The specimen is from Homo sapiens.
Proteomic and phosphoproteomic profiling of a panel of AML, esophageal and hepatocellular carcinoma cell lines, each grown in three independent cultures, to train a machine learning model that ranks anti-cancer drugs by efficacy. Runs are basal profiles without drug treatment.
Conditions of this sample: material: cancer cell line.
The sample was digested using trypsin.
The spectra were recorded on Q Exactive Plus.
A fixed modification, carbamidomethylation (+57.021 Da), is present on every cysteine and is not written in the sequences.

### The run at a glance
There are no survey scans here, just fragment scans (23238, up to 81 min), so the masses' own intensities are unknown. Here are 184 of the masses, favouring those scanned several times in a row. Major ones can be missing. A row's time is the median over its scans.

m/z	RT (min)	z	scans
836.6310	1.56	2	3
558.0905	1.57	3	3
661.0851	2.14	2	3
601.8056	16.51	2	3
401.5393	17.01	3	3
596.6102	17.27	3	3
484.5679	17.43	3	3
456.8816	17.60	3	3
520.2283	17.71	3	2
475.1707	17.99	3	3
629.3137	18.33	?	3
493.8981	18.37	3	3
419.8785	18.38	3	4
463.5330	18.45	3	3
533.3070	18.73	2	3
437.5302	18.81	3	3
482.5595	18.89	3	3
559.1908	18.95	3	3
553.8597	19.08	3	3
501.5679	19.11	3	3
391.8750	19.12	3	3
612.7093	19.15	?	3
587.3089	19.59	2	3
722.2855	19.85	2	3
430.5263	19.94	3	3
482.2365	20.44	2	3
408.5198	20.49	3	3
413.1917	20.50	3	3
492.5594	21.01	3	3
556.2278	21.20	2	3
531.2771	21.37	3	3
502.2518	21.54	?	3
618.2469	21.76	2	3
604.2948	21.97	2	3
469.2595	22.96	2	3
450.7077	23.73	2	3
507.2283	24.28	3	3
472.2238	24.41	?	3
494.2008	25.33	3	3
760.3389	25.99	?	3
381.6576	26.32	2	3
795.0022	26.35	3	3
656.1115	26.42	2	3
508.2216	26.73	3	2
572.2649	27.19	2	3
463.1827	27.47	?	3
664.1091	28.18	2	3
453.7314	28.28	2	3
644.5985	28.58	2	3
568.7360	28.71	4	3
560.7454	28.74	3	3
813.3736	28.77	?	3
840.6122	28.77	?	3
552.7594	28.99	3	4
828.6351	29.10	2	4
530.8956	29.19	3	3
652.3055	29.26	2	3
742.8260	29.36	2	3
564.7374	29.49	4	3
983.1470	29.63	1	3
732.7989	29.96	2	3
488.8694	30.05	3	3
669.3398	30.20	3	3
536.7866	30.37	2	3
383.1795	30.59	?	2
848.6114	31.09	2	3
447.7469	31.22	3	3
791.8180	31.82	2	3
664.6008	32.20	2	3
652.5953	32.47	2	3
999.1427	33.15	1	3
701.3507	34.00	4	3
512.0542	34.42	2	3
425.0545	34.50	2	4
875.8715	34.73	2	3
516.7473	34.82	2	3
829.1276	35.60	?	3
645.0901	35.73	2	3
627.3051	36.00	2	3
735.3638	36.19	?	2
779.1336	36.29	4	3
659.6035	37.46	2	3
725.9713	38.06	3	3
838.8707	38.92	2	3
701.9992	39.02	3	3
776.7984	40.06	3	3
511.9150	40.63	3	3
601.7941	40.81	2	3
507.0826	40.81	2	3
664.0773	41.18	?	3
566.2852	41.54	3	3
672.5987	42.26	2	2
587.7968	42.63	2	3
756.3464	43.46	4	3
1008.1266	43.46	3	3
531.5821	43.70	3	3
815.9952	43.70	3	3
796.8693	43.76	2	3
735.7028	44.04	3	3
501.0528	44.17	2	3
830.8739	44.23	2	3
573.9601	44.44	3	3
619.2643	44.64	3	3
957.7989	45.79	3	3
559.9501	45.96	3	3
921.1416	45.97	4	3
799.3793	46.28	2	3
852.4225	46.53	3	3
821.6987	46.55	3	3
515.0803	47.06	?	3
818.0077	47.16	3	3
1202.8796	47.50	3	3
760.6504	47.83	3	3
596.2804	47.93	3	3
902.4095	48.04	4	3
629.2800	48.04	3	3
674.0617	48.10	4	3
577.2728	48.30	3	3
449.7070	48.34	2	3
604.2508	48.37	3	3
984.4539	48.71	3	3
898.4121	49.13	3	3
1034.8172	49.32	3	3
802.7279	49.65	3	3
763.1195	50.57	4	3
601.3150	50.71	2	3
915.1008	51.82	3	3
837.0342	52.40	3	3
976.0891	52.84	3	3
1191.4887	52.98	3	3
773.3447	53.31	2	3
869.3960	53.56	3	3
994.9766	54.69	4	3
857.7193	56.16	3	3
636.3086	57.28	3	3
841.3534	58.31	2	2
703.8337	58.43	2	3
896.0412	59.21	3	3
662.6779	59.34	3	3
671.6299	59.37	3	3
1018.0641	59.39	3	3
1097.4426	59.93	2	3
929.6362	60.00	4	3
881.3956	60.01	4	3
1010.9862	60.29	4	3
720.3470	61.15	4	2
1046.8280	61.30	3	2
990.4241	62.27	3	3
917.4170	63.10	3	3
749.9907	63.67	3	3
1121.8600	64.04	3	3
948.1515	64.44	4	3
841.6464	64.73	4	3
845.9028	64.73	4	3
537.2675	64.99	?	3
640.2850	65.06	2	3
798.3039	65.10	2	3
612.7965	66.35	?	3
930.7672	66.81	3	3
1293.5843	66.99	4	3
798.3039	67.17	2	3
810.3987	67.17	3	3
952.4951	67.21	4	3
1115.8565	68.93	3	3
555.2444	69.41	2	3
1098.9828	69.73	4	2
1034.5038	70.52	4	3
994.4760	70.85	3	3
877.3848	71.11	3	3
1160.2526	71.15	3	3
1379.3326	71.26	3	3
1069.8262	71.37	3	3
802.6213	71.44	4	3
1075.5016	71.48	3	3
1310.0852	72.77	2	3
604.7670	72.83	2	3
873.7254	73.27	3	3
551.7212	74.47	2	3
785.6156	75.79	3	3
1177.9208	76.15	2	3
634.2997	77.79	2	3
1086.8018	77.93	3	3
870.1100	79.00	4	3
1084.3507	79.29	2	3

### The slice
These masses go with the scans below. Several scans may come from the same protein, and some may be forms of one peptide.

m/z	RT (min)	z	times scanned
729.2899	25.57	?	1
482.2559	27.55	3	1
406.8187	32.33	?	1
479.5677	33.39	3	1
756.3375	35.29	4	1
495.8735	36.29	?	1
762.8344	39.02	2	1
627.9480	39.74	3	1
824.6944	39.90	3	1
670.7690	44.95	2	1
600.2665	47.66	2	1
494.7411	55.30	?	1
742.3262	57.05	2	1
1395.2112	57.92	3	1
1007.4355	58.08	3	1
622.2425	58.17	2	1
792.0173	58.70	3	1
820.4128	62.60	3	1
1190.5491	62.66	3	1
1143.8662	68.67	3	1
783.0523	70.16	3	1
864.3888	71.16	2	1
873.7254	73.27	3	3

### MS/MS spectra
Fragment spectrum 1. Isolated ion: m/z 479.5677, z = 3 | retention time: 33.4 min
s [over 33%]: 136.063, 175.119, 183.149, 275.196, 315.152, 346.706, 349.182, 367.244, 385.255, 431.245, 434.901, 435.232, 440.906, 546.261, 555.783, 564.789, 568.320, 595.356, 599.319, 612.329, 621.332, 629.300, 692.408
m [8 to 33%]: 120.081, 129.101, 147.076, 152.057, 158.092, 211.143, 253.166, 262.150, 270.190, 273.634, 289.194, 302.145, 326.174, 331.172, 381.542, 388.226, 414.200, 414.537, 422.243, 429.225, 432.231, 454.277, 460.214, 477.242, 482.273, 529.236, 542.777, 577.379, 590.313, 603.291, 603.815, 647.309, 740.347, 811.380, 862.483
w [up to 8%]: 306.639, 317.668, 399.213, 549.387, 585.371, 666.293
Annotation:
175.119 y1 +R
262.150 y2 +S
349.182 y3 +S
477.242 y4 +Q
211.143 b2 +PL
367.244 b3 +R
577.379 b5 +PL
289.194 b5 2+
692.408 b6 +D
346.706 b6 2+
158.092 y1-NH3
331.172 y3-H2O
460.214 y4-NH3
546.261 y5-H3PO4
273.634 y5-H3PO4 2+
647.309 y6-H3PO4
564.789 y10-H3PO4 2+
621.332 y11-H3PO4 2+
388.226 b7-H2O 2+
862.483 b8-H3PO4
183.149 a2
549.387 a5
270.190 internal LR
482.273 internal RPLD
ID: PLRPLDTS(+79.97)QSSR (strong, 95%) or PLRPLDT(+79.97)SQSSR (very weak, 5%)
Source protein: E3 ubiquitin-protein ligase CBL (CBL, P22681)

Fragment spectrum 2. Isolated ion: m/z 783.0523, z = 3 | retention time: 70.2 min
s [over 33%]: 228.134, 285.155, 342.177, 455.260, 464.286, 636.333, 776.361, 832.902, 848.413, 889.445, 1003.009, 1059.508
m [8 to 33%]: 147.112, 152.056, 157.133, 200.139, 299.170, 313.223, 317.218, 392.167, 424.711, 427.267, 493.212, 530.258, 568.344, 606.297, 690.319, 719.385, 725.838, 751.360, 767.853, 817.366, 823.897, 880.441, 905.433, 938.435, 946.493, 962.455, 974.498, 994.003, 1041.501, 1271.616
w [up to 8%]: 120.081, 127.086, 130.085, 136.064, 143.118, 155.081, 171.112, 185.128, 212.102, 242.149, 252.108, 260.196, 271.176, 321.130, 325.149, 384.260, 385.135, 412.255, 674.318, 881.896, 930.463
Annotation: none
ID: unknown

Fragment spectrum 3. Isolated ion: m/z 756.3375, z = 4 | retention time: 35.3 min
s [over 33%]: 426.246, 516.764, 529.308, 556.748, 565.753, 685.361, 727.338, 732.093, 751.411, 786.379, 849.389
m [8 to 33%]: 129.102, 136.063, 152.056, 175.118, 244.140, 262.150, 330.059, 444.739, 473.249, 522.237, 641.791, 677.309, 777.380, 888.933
Annotation:
175.118 y1 +R
262.150 y2 +S
529.308 y5 +PAV
677.309 y12 2+
244.140 b2 +RS
849.389 b7
522.237 b9 2+ +HG
565.753 b10 2+ +S
685.361 y7-H3PO4
426.246 b4-H3PO4
751.411 b7-H3PO4
444.739 b8-H3PO4 2+
473.249 b9-H3PO4 2+
516.764 b10-H3PO4 2+
556.748 b10-H2O 2+
786.379 b15-H3PO4 2+
ID: RSS(+79.97)LPLDHGSPAQENPESEKSS(+79.97)PAVSR (weak, 55%) or RS(+79.97)SLPLDHGSPAQENPESEKSS(+79.97)PAVSR (very weak, 20%) or RSS(+79.97)LPLDHGSPAQENPESEKS(+79.97)SPAVSR (very weak, 10%)
Source protein: DENN domain-containing protein 4C (DENND4C, Q5VZ89)

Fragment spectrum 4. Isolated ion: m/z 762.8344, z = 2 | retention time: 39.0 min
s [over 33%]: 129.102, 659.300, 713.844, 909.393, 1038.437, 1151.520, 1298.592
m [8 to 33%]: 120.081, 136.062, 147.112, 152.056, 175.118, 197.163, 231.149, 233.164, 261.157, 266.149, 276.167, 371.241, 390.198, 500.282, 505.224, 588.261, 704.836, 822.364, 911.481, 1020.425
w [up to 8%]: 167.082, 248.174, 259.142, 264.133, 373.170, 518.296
Annotation:
147.112 y1 +K
390.198 y3 +NE
505.224 y4 +D
276.167 b2 +KF
518.296 b4 +LE
129.102 y1-H2O
373.170 y3-NH3
588.261 y5-H3PO4
659.300 y6-H3PO4
822.364 y7-H3PO4
909.393 y8-H3PO4
1038.437 y9-H3PO4
1298.592 y11-H3PO4
259.142 b2-NH3
371.241 b3-H2O
500.282 b4-H2O
248.174 a2
713.844 p-H3PO4 2+
233.164 internal FL-CO
261.157 internal FL
120.081 immonium F
ID: KFLESYAT(+79.97)DNEK (very strong, 99%)
Source protein: Regulator of nonsense transcripts 3B (UPF3B, Q9BZI7)

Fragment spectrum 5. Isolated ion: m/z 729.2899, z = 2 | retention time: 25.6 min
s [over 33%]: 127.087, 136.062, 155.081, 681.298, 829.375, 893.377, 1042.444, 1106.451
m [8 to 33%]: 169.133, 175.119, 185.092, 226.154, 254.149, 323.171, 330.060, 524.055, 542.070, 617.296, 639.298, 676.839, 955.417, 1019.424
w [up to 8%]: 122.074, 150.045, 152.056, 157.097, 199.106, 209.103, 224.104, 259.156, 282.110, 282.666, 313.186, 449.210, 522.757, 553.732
Annotation:
175.119 y1 +R
681.298 y6
893.377 y8 +PD
155.081 b2 +GP
254.149 b3 +V
617.296 y6-CH4SO
829.375 y8-CH4SO
1019.424 y10-H3PO4
1106.451 y11-H3PO4
553.732 y11-H3PO4 2+
323.171 b4-H2O
127.087 a2
226.154 a3
ID: GPVSGS(+79.97)PDSM(+15.99)NASR (strong, 90%)
Source protein: Inhibitor of nuclear factor kappa-B kinase subunit beta (IKBKB, O14920)

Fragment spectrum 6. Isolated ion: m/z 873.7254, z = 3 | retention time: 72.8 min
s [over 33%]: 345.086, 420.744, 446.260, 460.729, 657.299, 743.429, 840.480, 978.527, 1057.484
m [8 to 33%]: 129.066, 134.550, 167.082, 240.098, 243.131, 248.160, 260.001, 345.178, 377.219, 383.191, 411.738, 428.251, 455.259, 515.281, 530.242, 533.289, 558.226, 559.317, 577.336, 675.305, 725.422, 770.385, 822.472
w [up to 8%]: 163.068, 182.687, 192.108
Annotation:
248.160 y2 +TK
446.260 y4 +PT
533.289 y5 +S
743.429 y7 +PL
840.480 y8 +P
420.744 y8 2+
428.251 y4-H2O
515.281 y5-H2O
725.422 y7-H2O
822.472 y8-H2O
411.738 y8-H2O 2+
455.259 y9-H3PO4 2+
558.226 b5-H3PO4
657.299 b6-H3PO4
770.385 b7-H3PO4
243.131 internal LE
ID: T(+79.97)PS(+79.97)PLVLEGTIEQSS(+79.97)PPLSPTTK (weak, 50%) or T(+79.97)PS(+79.97)PLVLEGTIEQS(+79.97)SPPLSPTTK (very weak, 15%) or TPS(+79.97)PLVLEGTIEQS(+79.97)S(+79.97)PPLSPTTK (very weak, 10%)
Source protein: Lymphocyte-specific protein 1 (LSP1, P33241), if the peptide is right

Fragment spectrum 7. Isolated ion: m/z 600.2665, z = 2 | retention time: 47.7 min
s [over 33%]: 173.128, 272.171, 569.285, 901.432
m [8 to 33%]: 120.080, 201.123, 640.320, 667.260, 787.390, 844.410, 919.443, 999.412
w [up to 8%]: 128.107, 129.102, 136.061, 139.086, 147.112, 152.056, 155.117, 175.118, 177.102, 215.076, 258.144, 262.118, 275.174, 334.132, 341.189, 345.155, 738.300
Annotation:
175.118 y1 +R
272.171 y2 +P
667.260 y5 +PMS(+79.97)
334.132 y5 2+
738.300 y6 +A
999.412 y9 +GGF
201.123 b2 +TV
258.144 b3 +G
341.189 y3-H3PO4
569.285 y5-H3PO4
640.320 y6-H3PO4
787.390 y7-H3PO4
844.410 y8-H3PO4
901.432 y9-H3PO4
173.128 a2
262.118 internal GGF
120.080 immonium F
ID: TVGGFAPMS(+79.97)PR (very strong, 99%)
Source protein: Transcription elongation factor SPT5 (SUPT5H, O00267)

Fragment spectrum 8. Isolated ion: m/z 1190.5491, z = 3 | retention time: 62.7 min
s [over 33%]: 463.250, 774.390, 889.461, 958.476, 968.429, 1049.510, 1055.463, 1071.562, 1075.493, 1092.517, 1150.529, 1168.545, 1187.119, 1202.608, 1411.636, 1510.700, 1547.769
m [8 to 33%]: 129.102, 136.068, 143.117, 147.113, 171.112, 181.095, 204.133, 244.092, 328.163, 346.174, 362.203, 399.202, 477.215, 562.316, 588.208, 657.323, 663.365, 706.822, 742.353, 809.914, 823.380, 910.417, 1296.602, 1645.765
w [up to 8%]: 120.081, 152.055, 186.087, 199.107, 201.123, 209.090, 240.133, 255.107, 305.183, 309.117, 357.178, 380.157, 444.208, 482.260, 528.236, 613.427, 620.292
Annotation:
147.113 y1 +K
204.133 y2 +G
305.183 y3 +T
362.203 y4 +G
463.250 y5 +T
562.316 y6 +V
663.365 y7 +T
889.461 y9 +PE
1645.765 y15
823.380 y15 2+
171.112 b2 +GI
968.429 b9
1055.463 b10 +S
528.236 b10 2+
1168.545 b11 +L
1296.602 b12 +Q
1411.636 b13 +D
1510.700 b14 +V
129.102 y1-H2O
774.390 y8-H2O
958.476 y10-H3PO4
1071.562 y11-H3PO4
1202.608 y12-H3PO4
1547.769 y15-H3PO4
809.914 y16-H3PO4 2+
240.133 b3-H2O
1150.529 b11-H2O
143.117 a2
181.095 internal PT-H2O
186.087 internal GQ
199.107 internal PT
201.123 internal IS
244.092 internal QD
328.163 internal PTF-H2O
346.174 internal PTF
357.178 internal LQD
444.208 internal SLQD
477.215 internal PTFM
120.081 immonium F
ID: GISEDSHLESLQDVGQSAAPTFMIS(+79.97)PETVTGTGK (very strong, 99%)
Source protein: Microtubule-associated protein 4 (MAP4, P27816)

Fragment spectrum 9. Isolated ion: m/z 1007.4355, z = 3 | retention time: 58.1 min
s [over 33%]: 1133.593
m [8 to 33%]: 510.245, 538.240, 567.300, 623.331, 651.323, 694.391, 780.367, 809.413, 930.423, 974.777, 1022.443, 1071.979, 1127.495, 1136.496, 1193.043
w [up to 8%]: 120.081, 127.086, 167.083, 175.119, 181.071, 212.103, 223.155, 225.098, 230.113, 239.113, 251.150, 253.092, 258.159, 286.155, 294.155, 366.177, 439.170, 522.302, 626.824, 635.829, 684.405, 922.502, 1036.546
Annotation:
175.119 y1 +R
522.302 y4 +SLF
694.391 y6 +TA
809.413 y7 +D
922.502 y8 +I
1036.546 y9 +N
1133.593 y10 +P
567.300 y10 2+
635.829 y11 2+ +H
930.423 y16 2+
286.155 b2 +VW
538.240 b4 +DH
651.323 b5 +I
780.367 b6 +E
626.824 y11-H2O 2+
1022.443 y18-H3PO4 2+
1071.979 y19-H3PO4 2+
1136.496 y20-H3PO4 2+
1193.043 y21-H3PO4 2+
258.159 a2
510.245 a4
623.331 a5
974.777 p-H3PO4 3+
212.103 internal PN
223.155 internal HI-CO
225.098 internal DH-CO
239.113 internal TH
251.150 internal HI
253.092 internal DH
366.177 internal DHI
439.170 internal WDH
120.081 immonium F
ID: VWDHIEVS(+79.97)DDEDETHPNIDTASLFR (very strong, 98%)
Source protein: Hsp90 co-chaperone Cdc37 (CDC37, Q16543)

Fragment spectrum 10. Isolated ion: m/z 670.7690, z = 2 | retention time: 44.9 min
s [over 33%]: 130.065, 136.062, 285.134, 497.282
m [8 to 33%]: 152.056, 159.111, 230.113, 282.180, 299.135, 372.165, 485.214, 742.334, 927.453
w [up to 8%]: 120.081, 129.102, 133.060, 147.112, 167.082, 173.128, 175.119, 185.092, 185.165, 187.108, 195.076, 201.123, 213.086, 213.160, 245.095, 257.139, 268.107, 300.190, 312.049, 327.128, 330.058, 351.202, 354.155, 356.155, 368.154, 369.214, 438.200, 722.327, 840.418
Annotation:
133.060 y1 +N
230.113 y2 +P
285.134 b2 +FH
372.165 b3 +S
213.086 y2-NH3
299.135 y3-H3PO4
485.214 y4-H3PO4
354.155 b3-H2O
257.139 a2
120.081 immonium F
ID: FHSPSTTWS(+79.97)PN (weak, 55%)
Source protein: Protein SCAF11 (SCAF11, Q99590), if the peptide is right

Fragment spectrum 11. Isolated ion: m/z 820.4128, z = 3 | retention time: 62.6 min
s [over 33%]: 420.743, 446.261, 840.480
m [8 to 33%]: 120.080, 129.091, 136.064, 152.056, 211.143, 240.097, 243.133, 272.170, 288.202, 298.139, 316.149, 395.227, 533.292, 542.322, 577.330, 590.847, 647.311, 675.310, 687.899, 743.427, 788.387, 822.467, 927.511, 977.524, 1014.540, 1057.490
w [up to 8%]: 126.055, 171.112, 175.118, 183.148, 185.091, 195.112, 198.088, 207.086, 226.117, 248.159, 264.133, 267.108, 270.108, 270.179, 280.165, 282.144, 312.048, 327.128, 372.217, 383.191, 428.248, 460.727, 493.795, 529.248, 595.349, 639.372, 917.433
Annotation:
248.159 y2 +TK
446.261 y4 +PT
533.292 y5 +S
743.427 y7 +PL
372.217 y7 2+
840.480 y8 +P
420.743 y8 2+
927.511 y9 +S
1014.540 y10 +S
675.310 b6
788.387 b7 +L
917.433 b8 +E
428.248 y4-H2O
822.467 y8-H2O
577.330 b6-H3PO4
977.524 b10-H3PO4
1057.490 b10-H2O
647.311 a6
183.148 internal PL-CO
185.091 internal PS
195.112 internal PP
211.143 internal PL
243.133 internal LE
264.133 internal PSP-H2O
282.144 internal PSP
395.227 internal PSPL
ID: T(+79.97)PSPLVLEGTIEQSSPPLSPTTK (weak, 55%) or TPS(+79.97)PLVLEGTIEQSSPPLSPTTK (weak, 40%)
Source protein: Lymphocyte-specific protein 1 (LSP1, P33241)

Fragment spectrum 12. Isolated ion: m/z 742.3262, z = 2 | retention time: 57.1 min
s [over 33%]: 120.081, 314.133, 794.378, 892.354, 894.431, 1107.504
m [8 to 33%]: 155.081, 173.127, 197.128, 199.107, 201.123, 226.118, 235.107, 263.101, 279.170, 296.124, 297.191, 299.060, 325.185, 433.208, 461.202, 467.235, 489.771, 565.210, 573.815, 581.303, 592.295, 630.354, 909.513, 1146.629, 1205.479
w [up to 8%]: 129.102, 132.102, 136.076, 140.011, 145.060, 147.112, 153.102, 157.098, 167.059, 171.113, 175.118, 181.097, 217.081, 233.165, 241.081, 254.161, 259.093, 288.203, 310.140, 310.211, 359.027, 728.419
Annotation:
132.102 y1 +L
279.170 y2 +F
592.295 y5 +PTD
145.060 b2 +SG
565.210 b5 +S(+79.97)PR
892.354 b8 +PTE
1205.479 b11 +PTD
467.235 b5-H3PO4
794.378 b8-H3PO4
1107.504 b11-H3PO4
171.113 internal PT-CO
181.097 internal PT-H2O
199.107 internal PT
217.081 internal TD
235.107 internal DF-CO
254.161 internal PR
263.101 internal DF
296.124 internal PTD-H2O
314.133 internal PTD
461.202 internal PTDF
581.303 internal PRPTE
120.081 immonium F
ID: SGS(+79.97)PRPTEPTDFL (moderate, 75%) or S(+79.97)GSPRPTEPTDFL (very weak, 5%)
Source protein: Centrosomal protein of 131 kDa (CEP131, Q9UPN4), if the peptide is right

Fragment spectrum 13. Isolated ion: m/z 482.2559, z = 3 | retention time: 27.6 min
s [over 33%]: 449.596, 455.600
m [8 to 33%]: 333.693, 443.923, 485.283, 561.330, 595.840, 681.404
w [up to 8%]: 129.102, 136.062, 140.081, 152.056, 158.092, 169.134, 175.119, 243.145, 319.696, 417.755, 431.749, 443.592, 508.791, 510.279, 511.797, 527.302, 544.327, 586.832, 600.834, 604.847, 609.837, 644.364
Annotation:
175.119 y1 +R
485.283 y5
243.145 y5 2+
681.404 y7 +PV
511.797 y10 2+ +GQR
561.330 y11 2+ +V
158.092 y1-NH3
595.840 y12-H3PO4 2+
510.279 b5-H3PO4
333.693 b6-H3PO4 2+
431.749 b8-H3PO4 2+
508.791 b10-H3PO4 2+
586.832 b12-H3PO4 2+
449.596 p-H3PO4 3+
ID: RS(+79.97)VGQRPVPGVGR (very strong, 99%)
Source protein: Unconventional myosin-If (MYO1F, O00160)

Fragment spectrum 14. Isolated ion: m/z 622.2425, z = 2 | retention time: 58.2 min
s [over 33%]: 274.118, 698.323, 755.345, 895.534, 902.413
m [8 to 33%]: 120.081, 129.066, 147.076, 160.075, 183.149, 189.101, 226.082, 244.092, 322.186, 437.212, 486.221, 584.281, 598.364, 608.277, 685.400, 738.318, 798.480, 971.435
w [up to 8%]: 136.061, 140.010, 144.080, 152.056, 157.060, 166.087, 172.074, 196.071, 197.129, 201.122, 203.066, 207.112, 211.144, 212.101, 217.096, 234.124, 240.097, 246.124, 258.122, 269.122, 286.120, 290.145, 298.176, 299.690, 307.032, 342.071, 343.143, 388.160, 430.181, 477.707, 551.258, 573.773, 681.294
Annotation:
166.087 y1 +F
322.186 y2 +R
437.212 y3 +D
584.281 y4 +F
698.323 y5 +N
755.345 y6 +G
902.413 y7 +F
342.071 b3 +SSS(+79.97)
681.294 y5-NH3
738.318 y6-NH3
971.435 y8-H3PO4
486.221 y8-H3PO4 2+
157.060 b2-H2O
244.092 b3-H3PO4
147.076 a2
120.081 immonium F
ID: SSS(+79.97)FGNFDRF (strong, 90%)
Source protein: SAM domain-containing protein SAMSN-1 (SAMSN1, Q9NSI8)

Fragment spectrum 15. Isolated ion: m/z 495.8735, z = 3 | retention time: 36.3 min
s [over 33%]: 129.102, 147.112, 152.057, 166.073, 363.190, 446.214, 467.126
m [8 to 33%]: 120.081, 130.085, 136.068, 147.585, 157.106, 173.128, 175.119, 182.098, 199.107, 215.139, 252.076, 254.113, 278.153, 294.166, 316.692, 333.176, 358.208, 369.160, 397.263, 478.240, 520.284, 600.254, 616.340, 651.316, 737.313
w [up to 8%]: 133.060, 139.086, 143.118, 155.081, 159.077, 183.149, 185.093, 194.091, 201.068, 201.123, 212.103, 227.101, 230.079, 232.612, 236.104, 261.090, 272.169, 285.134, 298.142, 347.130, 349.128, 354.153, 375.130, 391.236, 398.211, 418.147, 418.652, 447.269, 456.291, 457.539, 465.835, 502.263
Annotation:
147.112 y1 +K
278.153 y2 +M
391.236 y3 +L
520.284 y4 +E
651.316 y5 +M
294.166 b2 +RH
147.585 b2 2+
418.147 b6 2+
129.102 y1-H2O
130.085 y1-NH3
502.263 y4-H2O
363.190 b3-H3PO4
182.098 b3-H3PO4 2+
737.313 b6-H3PO4
369.160 b6-H3PO4 2+
375.130 internal MEN
418.652 b6 2+ iso1
ID: RHS(+79.97)MENMELMK (very strong, 99%)
Source protein: G-protein-signaling modulator 2 (GPSM2, P81274)

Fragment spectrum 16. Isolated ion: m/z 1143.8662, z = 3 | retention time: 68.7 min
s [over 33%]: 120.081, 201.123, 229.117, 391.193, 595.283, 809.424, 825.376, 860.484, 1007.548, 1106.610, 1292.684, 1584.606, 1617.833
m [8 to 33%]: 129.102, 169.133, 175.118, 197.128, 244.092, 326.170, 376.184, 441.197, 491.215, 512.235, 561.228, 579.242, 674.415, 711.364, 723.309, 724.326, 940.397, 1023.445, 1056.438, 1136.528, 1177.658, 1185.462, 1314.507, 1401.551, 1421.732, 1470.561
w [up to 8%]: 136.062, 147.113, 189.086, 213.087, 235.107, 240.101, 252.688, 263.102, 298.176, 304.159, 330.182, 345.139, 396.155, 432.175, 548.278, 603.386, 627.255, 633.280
Annotation:
147.113 y1 +K
603.386 y5
674.415 y6 +A
860.484 y8 +GE
1007.548 y9 +F
1106.610 y10 +V
1177.658 y11 +A
1292.684 y12 +D
1421.732 y13 +E
711.364 y13 2+
1617.833 y15 +PV
809.424 y15 2+
561.228 b10 2+
129.102 y1-H2O
723.309 b7-H3PO4
1023.445 b10-H3PO4
512.235 b10-H3PO4 2+
1136.528 b11-H3PO4
169.133 internal PV-CO
189.086 internal ST
197.128 internal PV
201.123 internal IS
213.087 internal DP
229.117 internal VE
235.107 internal FS
244.092 internal QD
326.170 internal PVE
345.139 internal TQD
432.175 internal STQD
441.197 internal DPVE
120.081 immonium F
ID: KS(+79.97)STGS(+79.97)ISNVLFSTQDPVEDAVFGEATNLKK (very weak, 15%) or KS(+79.97)S(+79.97)TGSISNVLFSTQDPVEDAVFGEATNLKK (very weak, 15%) or KSS(+79.97)TGS(+79.97)ISNVLFSTQDPVEDAVFGEATNLKK (very weak, 15%) or KS(+79.97)STGSIS(+79.97)NVLFSTQDPVEDAVFGEATNLKK (very weak, 10%)
Source protein: DENN domain-containing protein 4C (DENND4C, Q5VZ89), if the peptide is right

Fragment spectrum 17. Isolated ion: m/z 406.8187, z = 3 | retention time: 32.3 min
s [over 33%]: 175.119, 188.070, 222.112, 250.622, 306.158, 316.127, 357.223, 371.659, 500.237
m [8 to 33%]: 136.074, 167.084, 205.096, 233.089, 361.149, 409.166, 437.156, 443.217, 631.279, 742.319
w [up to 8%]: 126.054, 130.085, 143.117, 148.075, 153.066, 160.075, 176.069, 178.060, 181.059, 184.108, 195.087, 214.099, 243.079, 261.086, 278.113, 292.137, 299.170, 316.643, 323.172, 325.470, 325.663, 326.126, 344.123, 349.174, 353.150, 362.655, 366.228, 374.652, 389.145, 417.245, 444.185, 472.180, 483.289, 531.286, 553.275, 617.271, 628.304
Annotation:
175.119 y1 +R
306.158 y2 +M
443.217 y3 +H
222.112 y3 2+
500.237 y4 +G
250.622 y4 2+
631.279 y5 +M
371.659 y6-NH3 2+
195.087 internal GH
326.126 internal MGH
136.074 immonium Y
ID: ES(+79.97)YQMGHMR (strong, 90%) or ESY(+79.97)QMGHMR (very weak, 10%)
Source protein: Disintegrin and metalloproteinase domain-containing protein 10 (ADAM10, O14672)

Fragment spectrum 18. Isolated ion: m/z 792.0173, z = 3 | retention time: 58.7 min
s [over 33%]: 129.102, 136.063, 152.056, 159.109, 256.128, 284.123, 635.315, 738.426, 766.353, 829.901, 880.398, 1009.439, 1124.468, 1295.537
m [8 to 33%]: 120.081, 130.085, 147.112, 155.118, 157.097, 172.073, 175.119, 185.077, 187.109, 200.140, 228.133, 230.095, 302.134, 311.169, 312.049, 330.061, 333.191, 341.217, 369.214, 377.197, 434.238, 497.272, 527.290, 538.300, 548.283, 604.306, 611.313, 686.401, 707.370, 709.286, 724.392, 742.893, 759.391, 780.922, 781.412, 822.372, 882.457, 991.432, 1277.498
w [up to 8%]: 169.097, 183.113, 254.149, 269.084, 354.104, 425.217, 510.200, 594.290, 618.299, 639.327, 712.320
Annotation:
147.112 y1 +K
333.191 y2 +W
434.238 y3 +T
548.283 y4 +N
635.315 y5 +S
766.353 y6 +M
880.398 y7 +N
1009.439 y8 +E
1124.468 y9 +D
1295.537 y11 +GN
187.109 b2 +SV
354.104 b3 +S(+79.97)
709.286 b6 +IQN
822.372 b7 +I
129.102 y1-H2O
130.085 y1-NH3
991.432 y8-H2O
169.097 b2-H2O
256.128 b3-H3PO4
369.214 b4-H3PO4
497.272 b5-H3PO4
611.313 b6-H3PO4
724.392 b7-H3PO4
882.457 b9-H3PO4
157.097 internal GV
172.073 internal GN
200.140 internal NI-CO
228.133 internal NI
ID: SVS(+79.97)IQNITGVGNDENMSNTWK (strong, 85%) or S(+79.97)VSIQNITGVGNDENMSNTWK (very weak, 10%)
Source protein: A-kinase anchor protein 13 (AKAP13, Q12802)

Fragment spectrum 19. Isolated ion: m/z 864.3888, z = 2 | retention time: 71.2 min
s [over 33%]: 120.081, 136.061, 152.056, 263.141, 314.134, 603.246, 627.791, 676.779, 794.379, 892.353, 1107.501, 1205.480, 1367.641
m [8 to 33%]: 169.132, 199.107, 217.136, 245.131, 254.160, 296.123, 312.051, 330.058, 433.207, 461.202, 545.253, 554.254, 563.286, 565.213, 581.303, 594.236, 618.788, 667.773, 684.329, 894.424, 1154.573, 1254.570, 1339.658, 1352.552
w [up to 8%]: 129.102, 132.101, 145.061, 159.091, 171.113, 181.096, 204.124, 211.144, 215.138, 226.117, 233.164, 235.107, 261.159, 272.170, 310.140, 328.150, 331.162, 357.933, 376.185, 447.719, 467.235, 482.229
Annotation:
132.101 y1 +L
263.141 y2 +M
145.061 b2 +SG
565.213 b5 +S(+79.97)PR
892.353 b8 +PTE
1205.480 b11 +PTD
603.246 b11 2+
1352.552 b12 +F
676.779 b12 2+
245.131 y2-H2O
467.235 b5-H3PO4
794.379 b8-H3PO4
1107.501 b11-H3PO4
554.254 b11-H3PO4 2+
594.236 b11-H2O 2+
1254.570 b12-H3PO4
627.791 b12-H3PO4 2+
667.773 b12-H2O 2+
684.329 b13-H3PO4 2+
171.113 internal PT-CO
181.096 internal PT-H2O
199.107 internal PT
233.164 internal FL-CO
254.160 internal PR
261.159 internal FL
296.123 internal PTD-H2O
310.140 internal PTE-H2O
314.134 internal PTD
328.150 internal PTE
376.185 internal DFL
461.202 internal PTDF
581.303 internal PRPTE
120.081 immonium F
ID: SGS(+79.97)PRPTEPTDFLML (strong, 85%) or S(+79.97)GSPRPTEPTDFLML (very weak, 10%)
Source protein: Centrosomal protein of 131 kDa (CEP131, Q9UPN4)

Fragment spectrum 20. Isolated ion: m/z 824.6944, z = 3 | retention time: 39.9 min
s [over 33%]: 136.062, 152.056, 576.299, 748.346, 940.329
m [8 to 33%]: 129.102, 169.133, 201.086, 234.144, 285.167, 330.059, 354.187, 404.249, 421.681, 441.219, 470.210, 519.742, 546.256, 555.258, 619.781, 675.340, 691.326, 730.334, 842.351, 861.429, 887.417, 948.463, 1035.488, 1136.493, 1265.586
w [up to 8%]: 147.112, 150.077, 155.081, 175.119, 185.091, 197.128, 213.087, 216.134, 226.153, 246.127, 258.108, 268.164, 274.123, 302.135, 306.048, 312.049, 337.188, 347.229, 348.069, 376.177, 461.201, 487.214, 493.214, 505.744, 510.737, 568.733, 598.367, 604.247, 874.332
Annotation: none
ID: not identified

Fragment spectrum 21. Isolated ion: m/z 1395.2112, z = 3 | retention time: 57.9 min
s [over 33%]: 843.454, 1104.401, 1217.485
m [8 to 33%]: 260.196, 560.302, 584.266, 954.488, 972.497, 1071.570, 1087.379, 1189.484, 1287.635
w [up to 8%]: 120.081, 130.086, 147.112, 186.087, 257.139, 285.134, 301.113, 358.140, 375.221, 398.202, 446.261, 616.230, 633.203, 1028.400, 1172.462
Annotation:
147.112 y1 +K
260.196 y2 +L
375.221 y3 +D
446.261 y4 +A
560.302 y5 +N
843.454 y8 +PSV
972.497 y9 +E
1071.570 y10 +V
1287.635 y12 +SE
285.134 b2 +HF
616.230 b5 +SED
1104.401 b9
1217.485 b10 +I
130.086 y1-NH3
954.488 y9-H2O
1087.379 b9-NH3
257.139 a2
1189.484 a10
186.087 internal NA
301.113 internal NAD
358.140 internal PME
398.202 internal PSVN
584.266 internal PSVNAD
633.203 internal PMECD
120.081 immonium F
ID: HFSEDNNEMIPMECDSFCS(+79.97)DQNESEVEPSVNADLK (weak, 45%) or HFSEDNNEMIPMECDS(+79.97)FCSDQNESEVEPSVNADLK (weak, 45%)
Source protein: Protein SCAF11 (SCAF11, Q99590)

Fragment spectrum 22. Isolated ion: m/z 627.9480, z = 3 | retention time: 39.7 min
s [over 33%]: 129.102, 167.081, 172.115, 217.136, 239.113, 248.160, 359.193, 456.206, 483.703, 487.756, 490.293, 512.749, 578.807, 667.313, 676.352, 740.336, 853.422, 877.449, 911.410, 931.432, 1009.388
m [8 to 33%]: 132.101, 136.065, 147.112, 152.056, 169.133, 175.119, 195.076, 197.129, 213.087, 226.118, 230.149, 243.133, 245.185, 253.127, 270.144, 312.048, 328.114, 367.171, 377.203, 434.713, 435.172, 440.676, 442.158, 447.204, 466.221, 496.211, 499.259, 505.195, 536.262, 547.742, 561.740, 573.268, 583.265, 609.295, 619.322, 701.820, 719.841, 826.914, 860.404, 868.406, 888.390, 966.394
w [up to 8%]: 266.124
Annotation:
147.112 y1 +K
248.160 y2 +T
377.203 y3 +E
490.293 y4 +I
619.322 y5 +E
676.352 y6 +G
740.336 b6
853.422 b7 +L
129.102 y1-H2O
230.149 y2-H2O
359.193 y3-H2O
860.404 y8-H3PO4
931.432 y9-H3PO4
466.221 y9-H3PO4 2+
719.841 y13-H3PO4 2+
826.914 y15-H3PO4 2+
583.265 b11-H3PO4 2+
217.136 a2
367.171 internal THQ
496.211 internal THQE
ID: MLTHQELAS(+79.97)DGEIETK (very strong, 99%)
Source protein: Kinesin-like protein KIF23 (KIF23, Q02241)

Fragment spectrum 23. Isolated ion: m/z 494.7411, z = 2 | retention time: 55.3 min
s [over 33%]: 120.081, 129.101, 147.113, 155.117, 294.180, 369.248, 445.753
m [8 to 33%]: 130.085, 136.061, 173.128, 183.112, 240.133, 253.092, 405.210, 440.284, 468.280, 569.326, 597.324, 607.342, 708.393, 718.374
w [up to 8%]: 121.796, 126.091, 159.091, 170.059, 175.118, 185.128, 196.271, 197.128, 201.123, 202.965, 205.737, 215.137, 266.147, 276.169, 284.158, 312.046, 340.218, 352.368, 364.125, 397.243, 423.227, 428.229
Annotation:
147.113 y1 +K
294.180 y2 +F
423.227 y3 +E
607.342 y5 +IA
708.393 y6 +T
129.101 y1-H2O
130.085 y1-NH3
276.169 y2-H2O
405.210 y3-H2O
183.112 b2-H3PO4
284.158 b3-H3PO4
364.125 b3-H2O
397.243 b4-H3PO4
468.280 b5-H3PO4
597.324 b6-H3PO4
253.092 a2
445.753 p-H3PO4 2+
185.128 internal IA
197.128 internal LT-H2O
215.137 internal LT
120.081 immonium F
ID: S(+79.97)LTIAEFK (very strong, 99%)
Source protein: Tubulin-folding cofactor B (TBCB, Q99426)

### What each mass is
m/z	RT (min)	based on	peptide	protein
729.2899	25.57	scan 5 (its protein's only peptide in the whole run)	GPVSGS(+79.97)PDSM(+15.99)NASR	IKBKB (rests on one peptide)
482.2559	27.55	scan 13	RS(+79.97)VGQRPVPGVGR	MYO1F
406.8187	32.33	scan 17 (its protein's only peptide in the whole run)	ES(+79.97)YQMGHMR (site uncertain)	ADAM10 (rests on one peptide)
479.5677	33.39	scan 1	PLRPLDTS(+79.97)QSSR (site uncertain)	CBL
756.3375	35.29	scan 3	RSS(+79.97)LPLDHGSPAQENPESEKSS(+79.97)PAVSR (site uncertain)	DENND4C
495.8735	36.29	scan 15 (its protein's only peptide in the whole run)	RHS(+79.97)MENMELMK	GPSM2 (rests on one peptide)
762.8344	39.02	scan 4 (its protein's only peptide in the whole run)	KFLESYAT(+79.97)DNEK	UPF3B (rests on one peptide)
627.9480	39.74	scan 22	MLTHQELAS(+79.97)DGEIETK	KIF23
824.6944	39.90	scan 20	unknown	-
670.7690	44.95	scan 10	FHSPSTTWS(+79.97)PN (uncertain)	SCAF11, if the peptide is right
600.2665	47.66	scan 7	TVGGFAPMS(+79.97)PR	SUPT5H
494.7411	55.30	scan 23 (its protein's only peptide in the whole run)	S(+79.97)LTIAEFK	TBCB (rests on one peptide)
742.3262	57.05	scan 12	SGS(+79.97)PRPTEPTDFL (uncertain)	CEP131, if the peptide is right
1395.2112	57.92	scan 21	HFSEDNNEMIPMECDSFCS(+79.97)DQNESEVEPSVNADLK (site uncertain)	SCAF11
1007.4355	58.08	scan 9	VWDHIEVS(+79.97)DDEDETHPNIDTASLFR	CDC37
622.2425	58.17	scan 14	SSS(+79.97)FGNFDRF	SAMSN1
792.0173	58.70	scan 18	SVS(+79.97)IQNITGVGNDENMSNTWK (site uncertain)	AKAP13
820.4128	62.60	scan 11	T(+79.97)PSPLVLEGTIEQSSPPLSPTTK (site uncertain)	LSP1
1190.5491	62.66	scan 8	GISEDSHLESLQDVGQSAAPTFMIS(+79.97)PETVTGTGK	MAP4
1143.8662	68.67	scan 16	KS(+79.97)STGS(+79.97)ISNVLFSTQDPVEDAVFGEATNLKK (only a guess)	DENND4C, if the peptide is right
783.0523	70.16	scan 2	unknown	-
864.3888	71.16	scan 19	SGS(+79.97)PRPTEPTDFLML (site uncertain)	CEP131
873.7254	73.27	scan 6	T(+79.97)PS(+79.97)PLVLEGTIEQSS(+79.97)PPLSPTTK (uncertain)	LSP1, if the peptide is right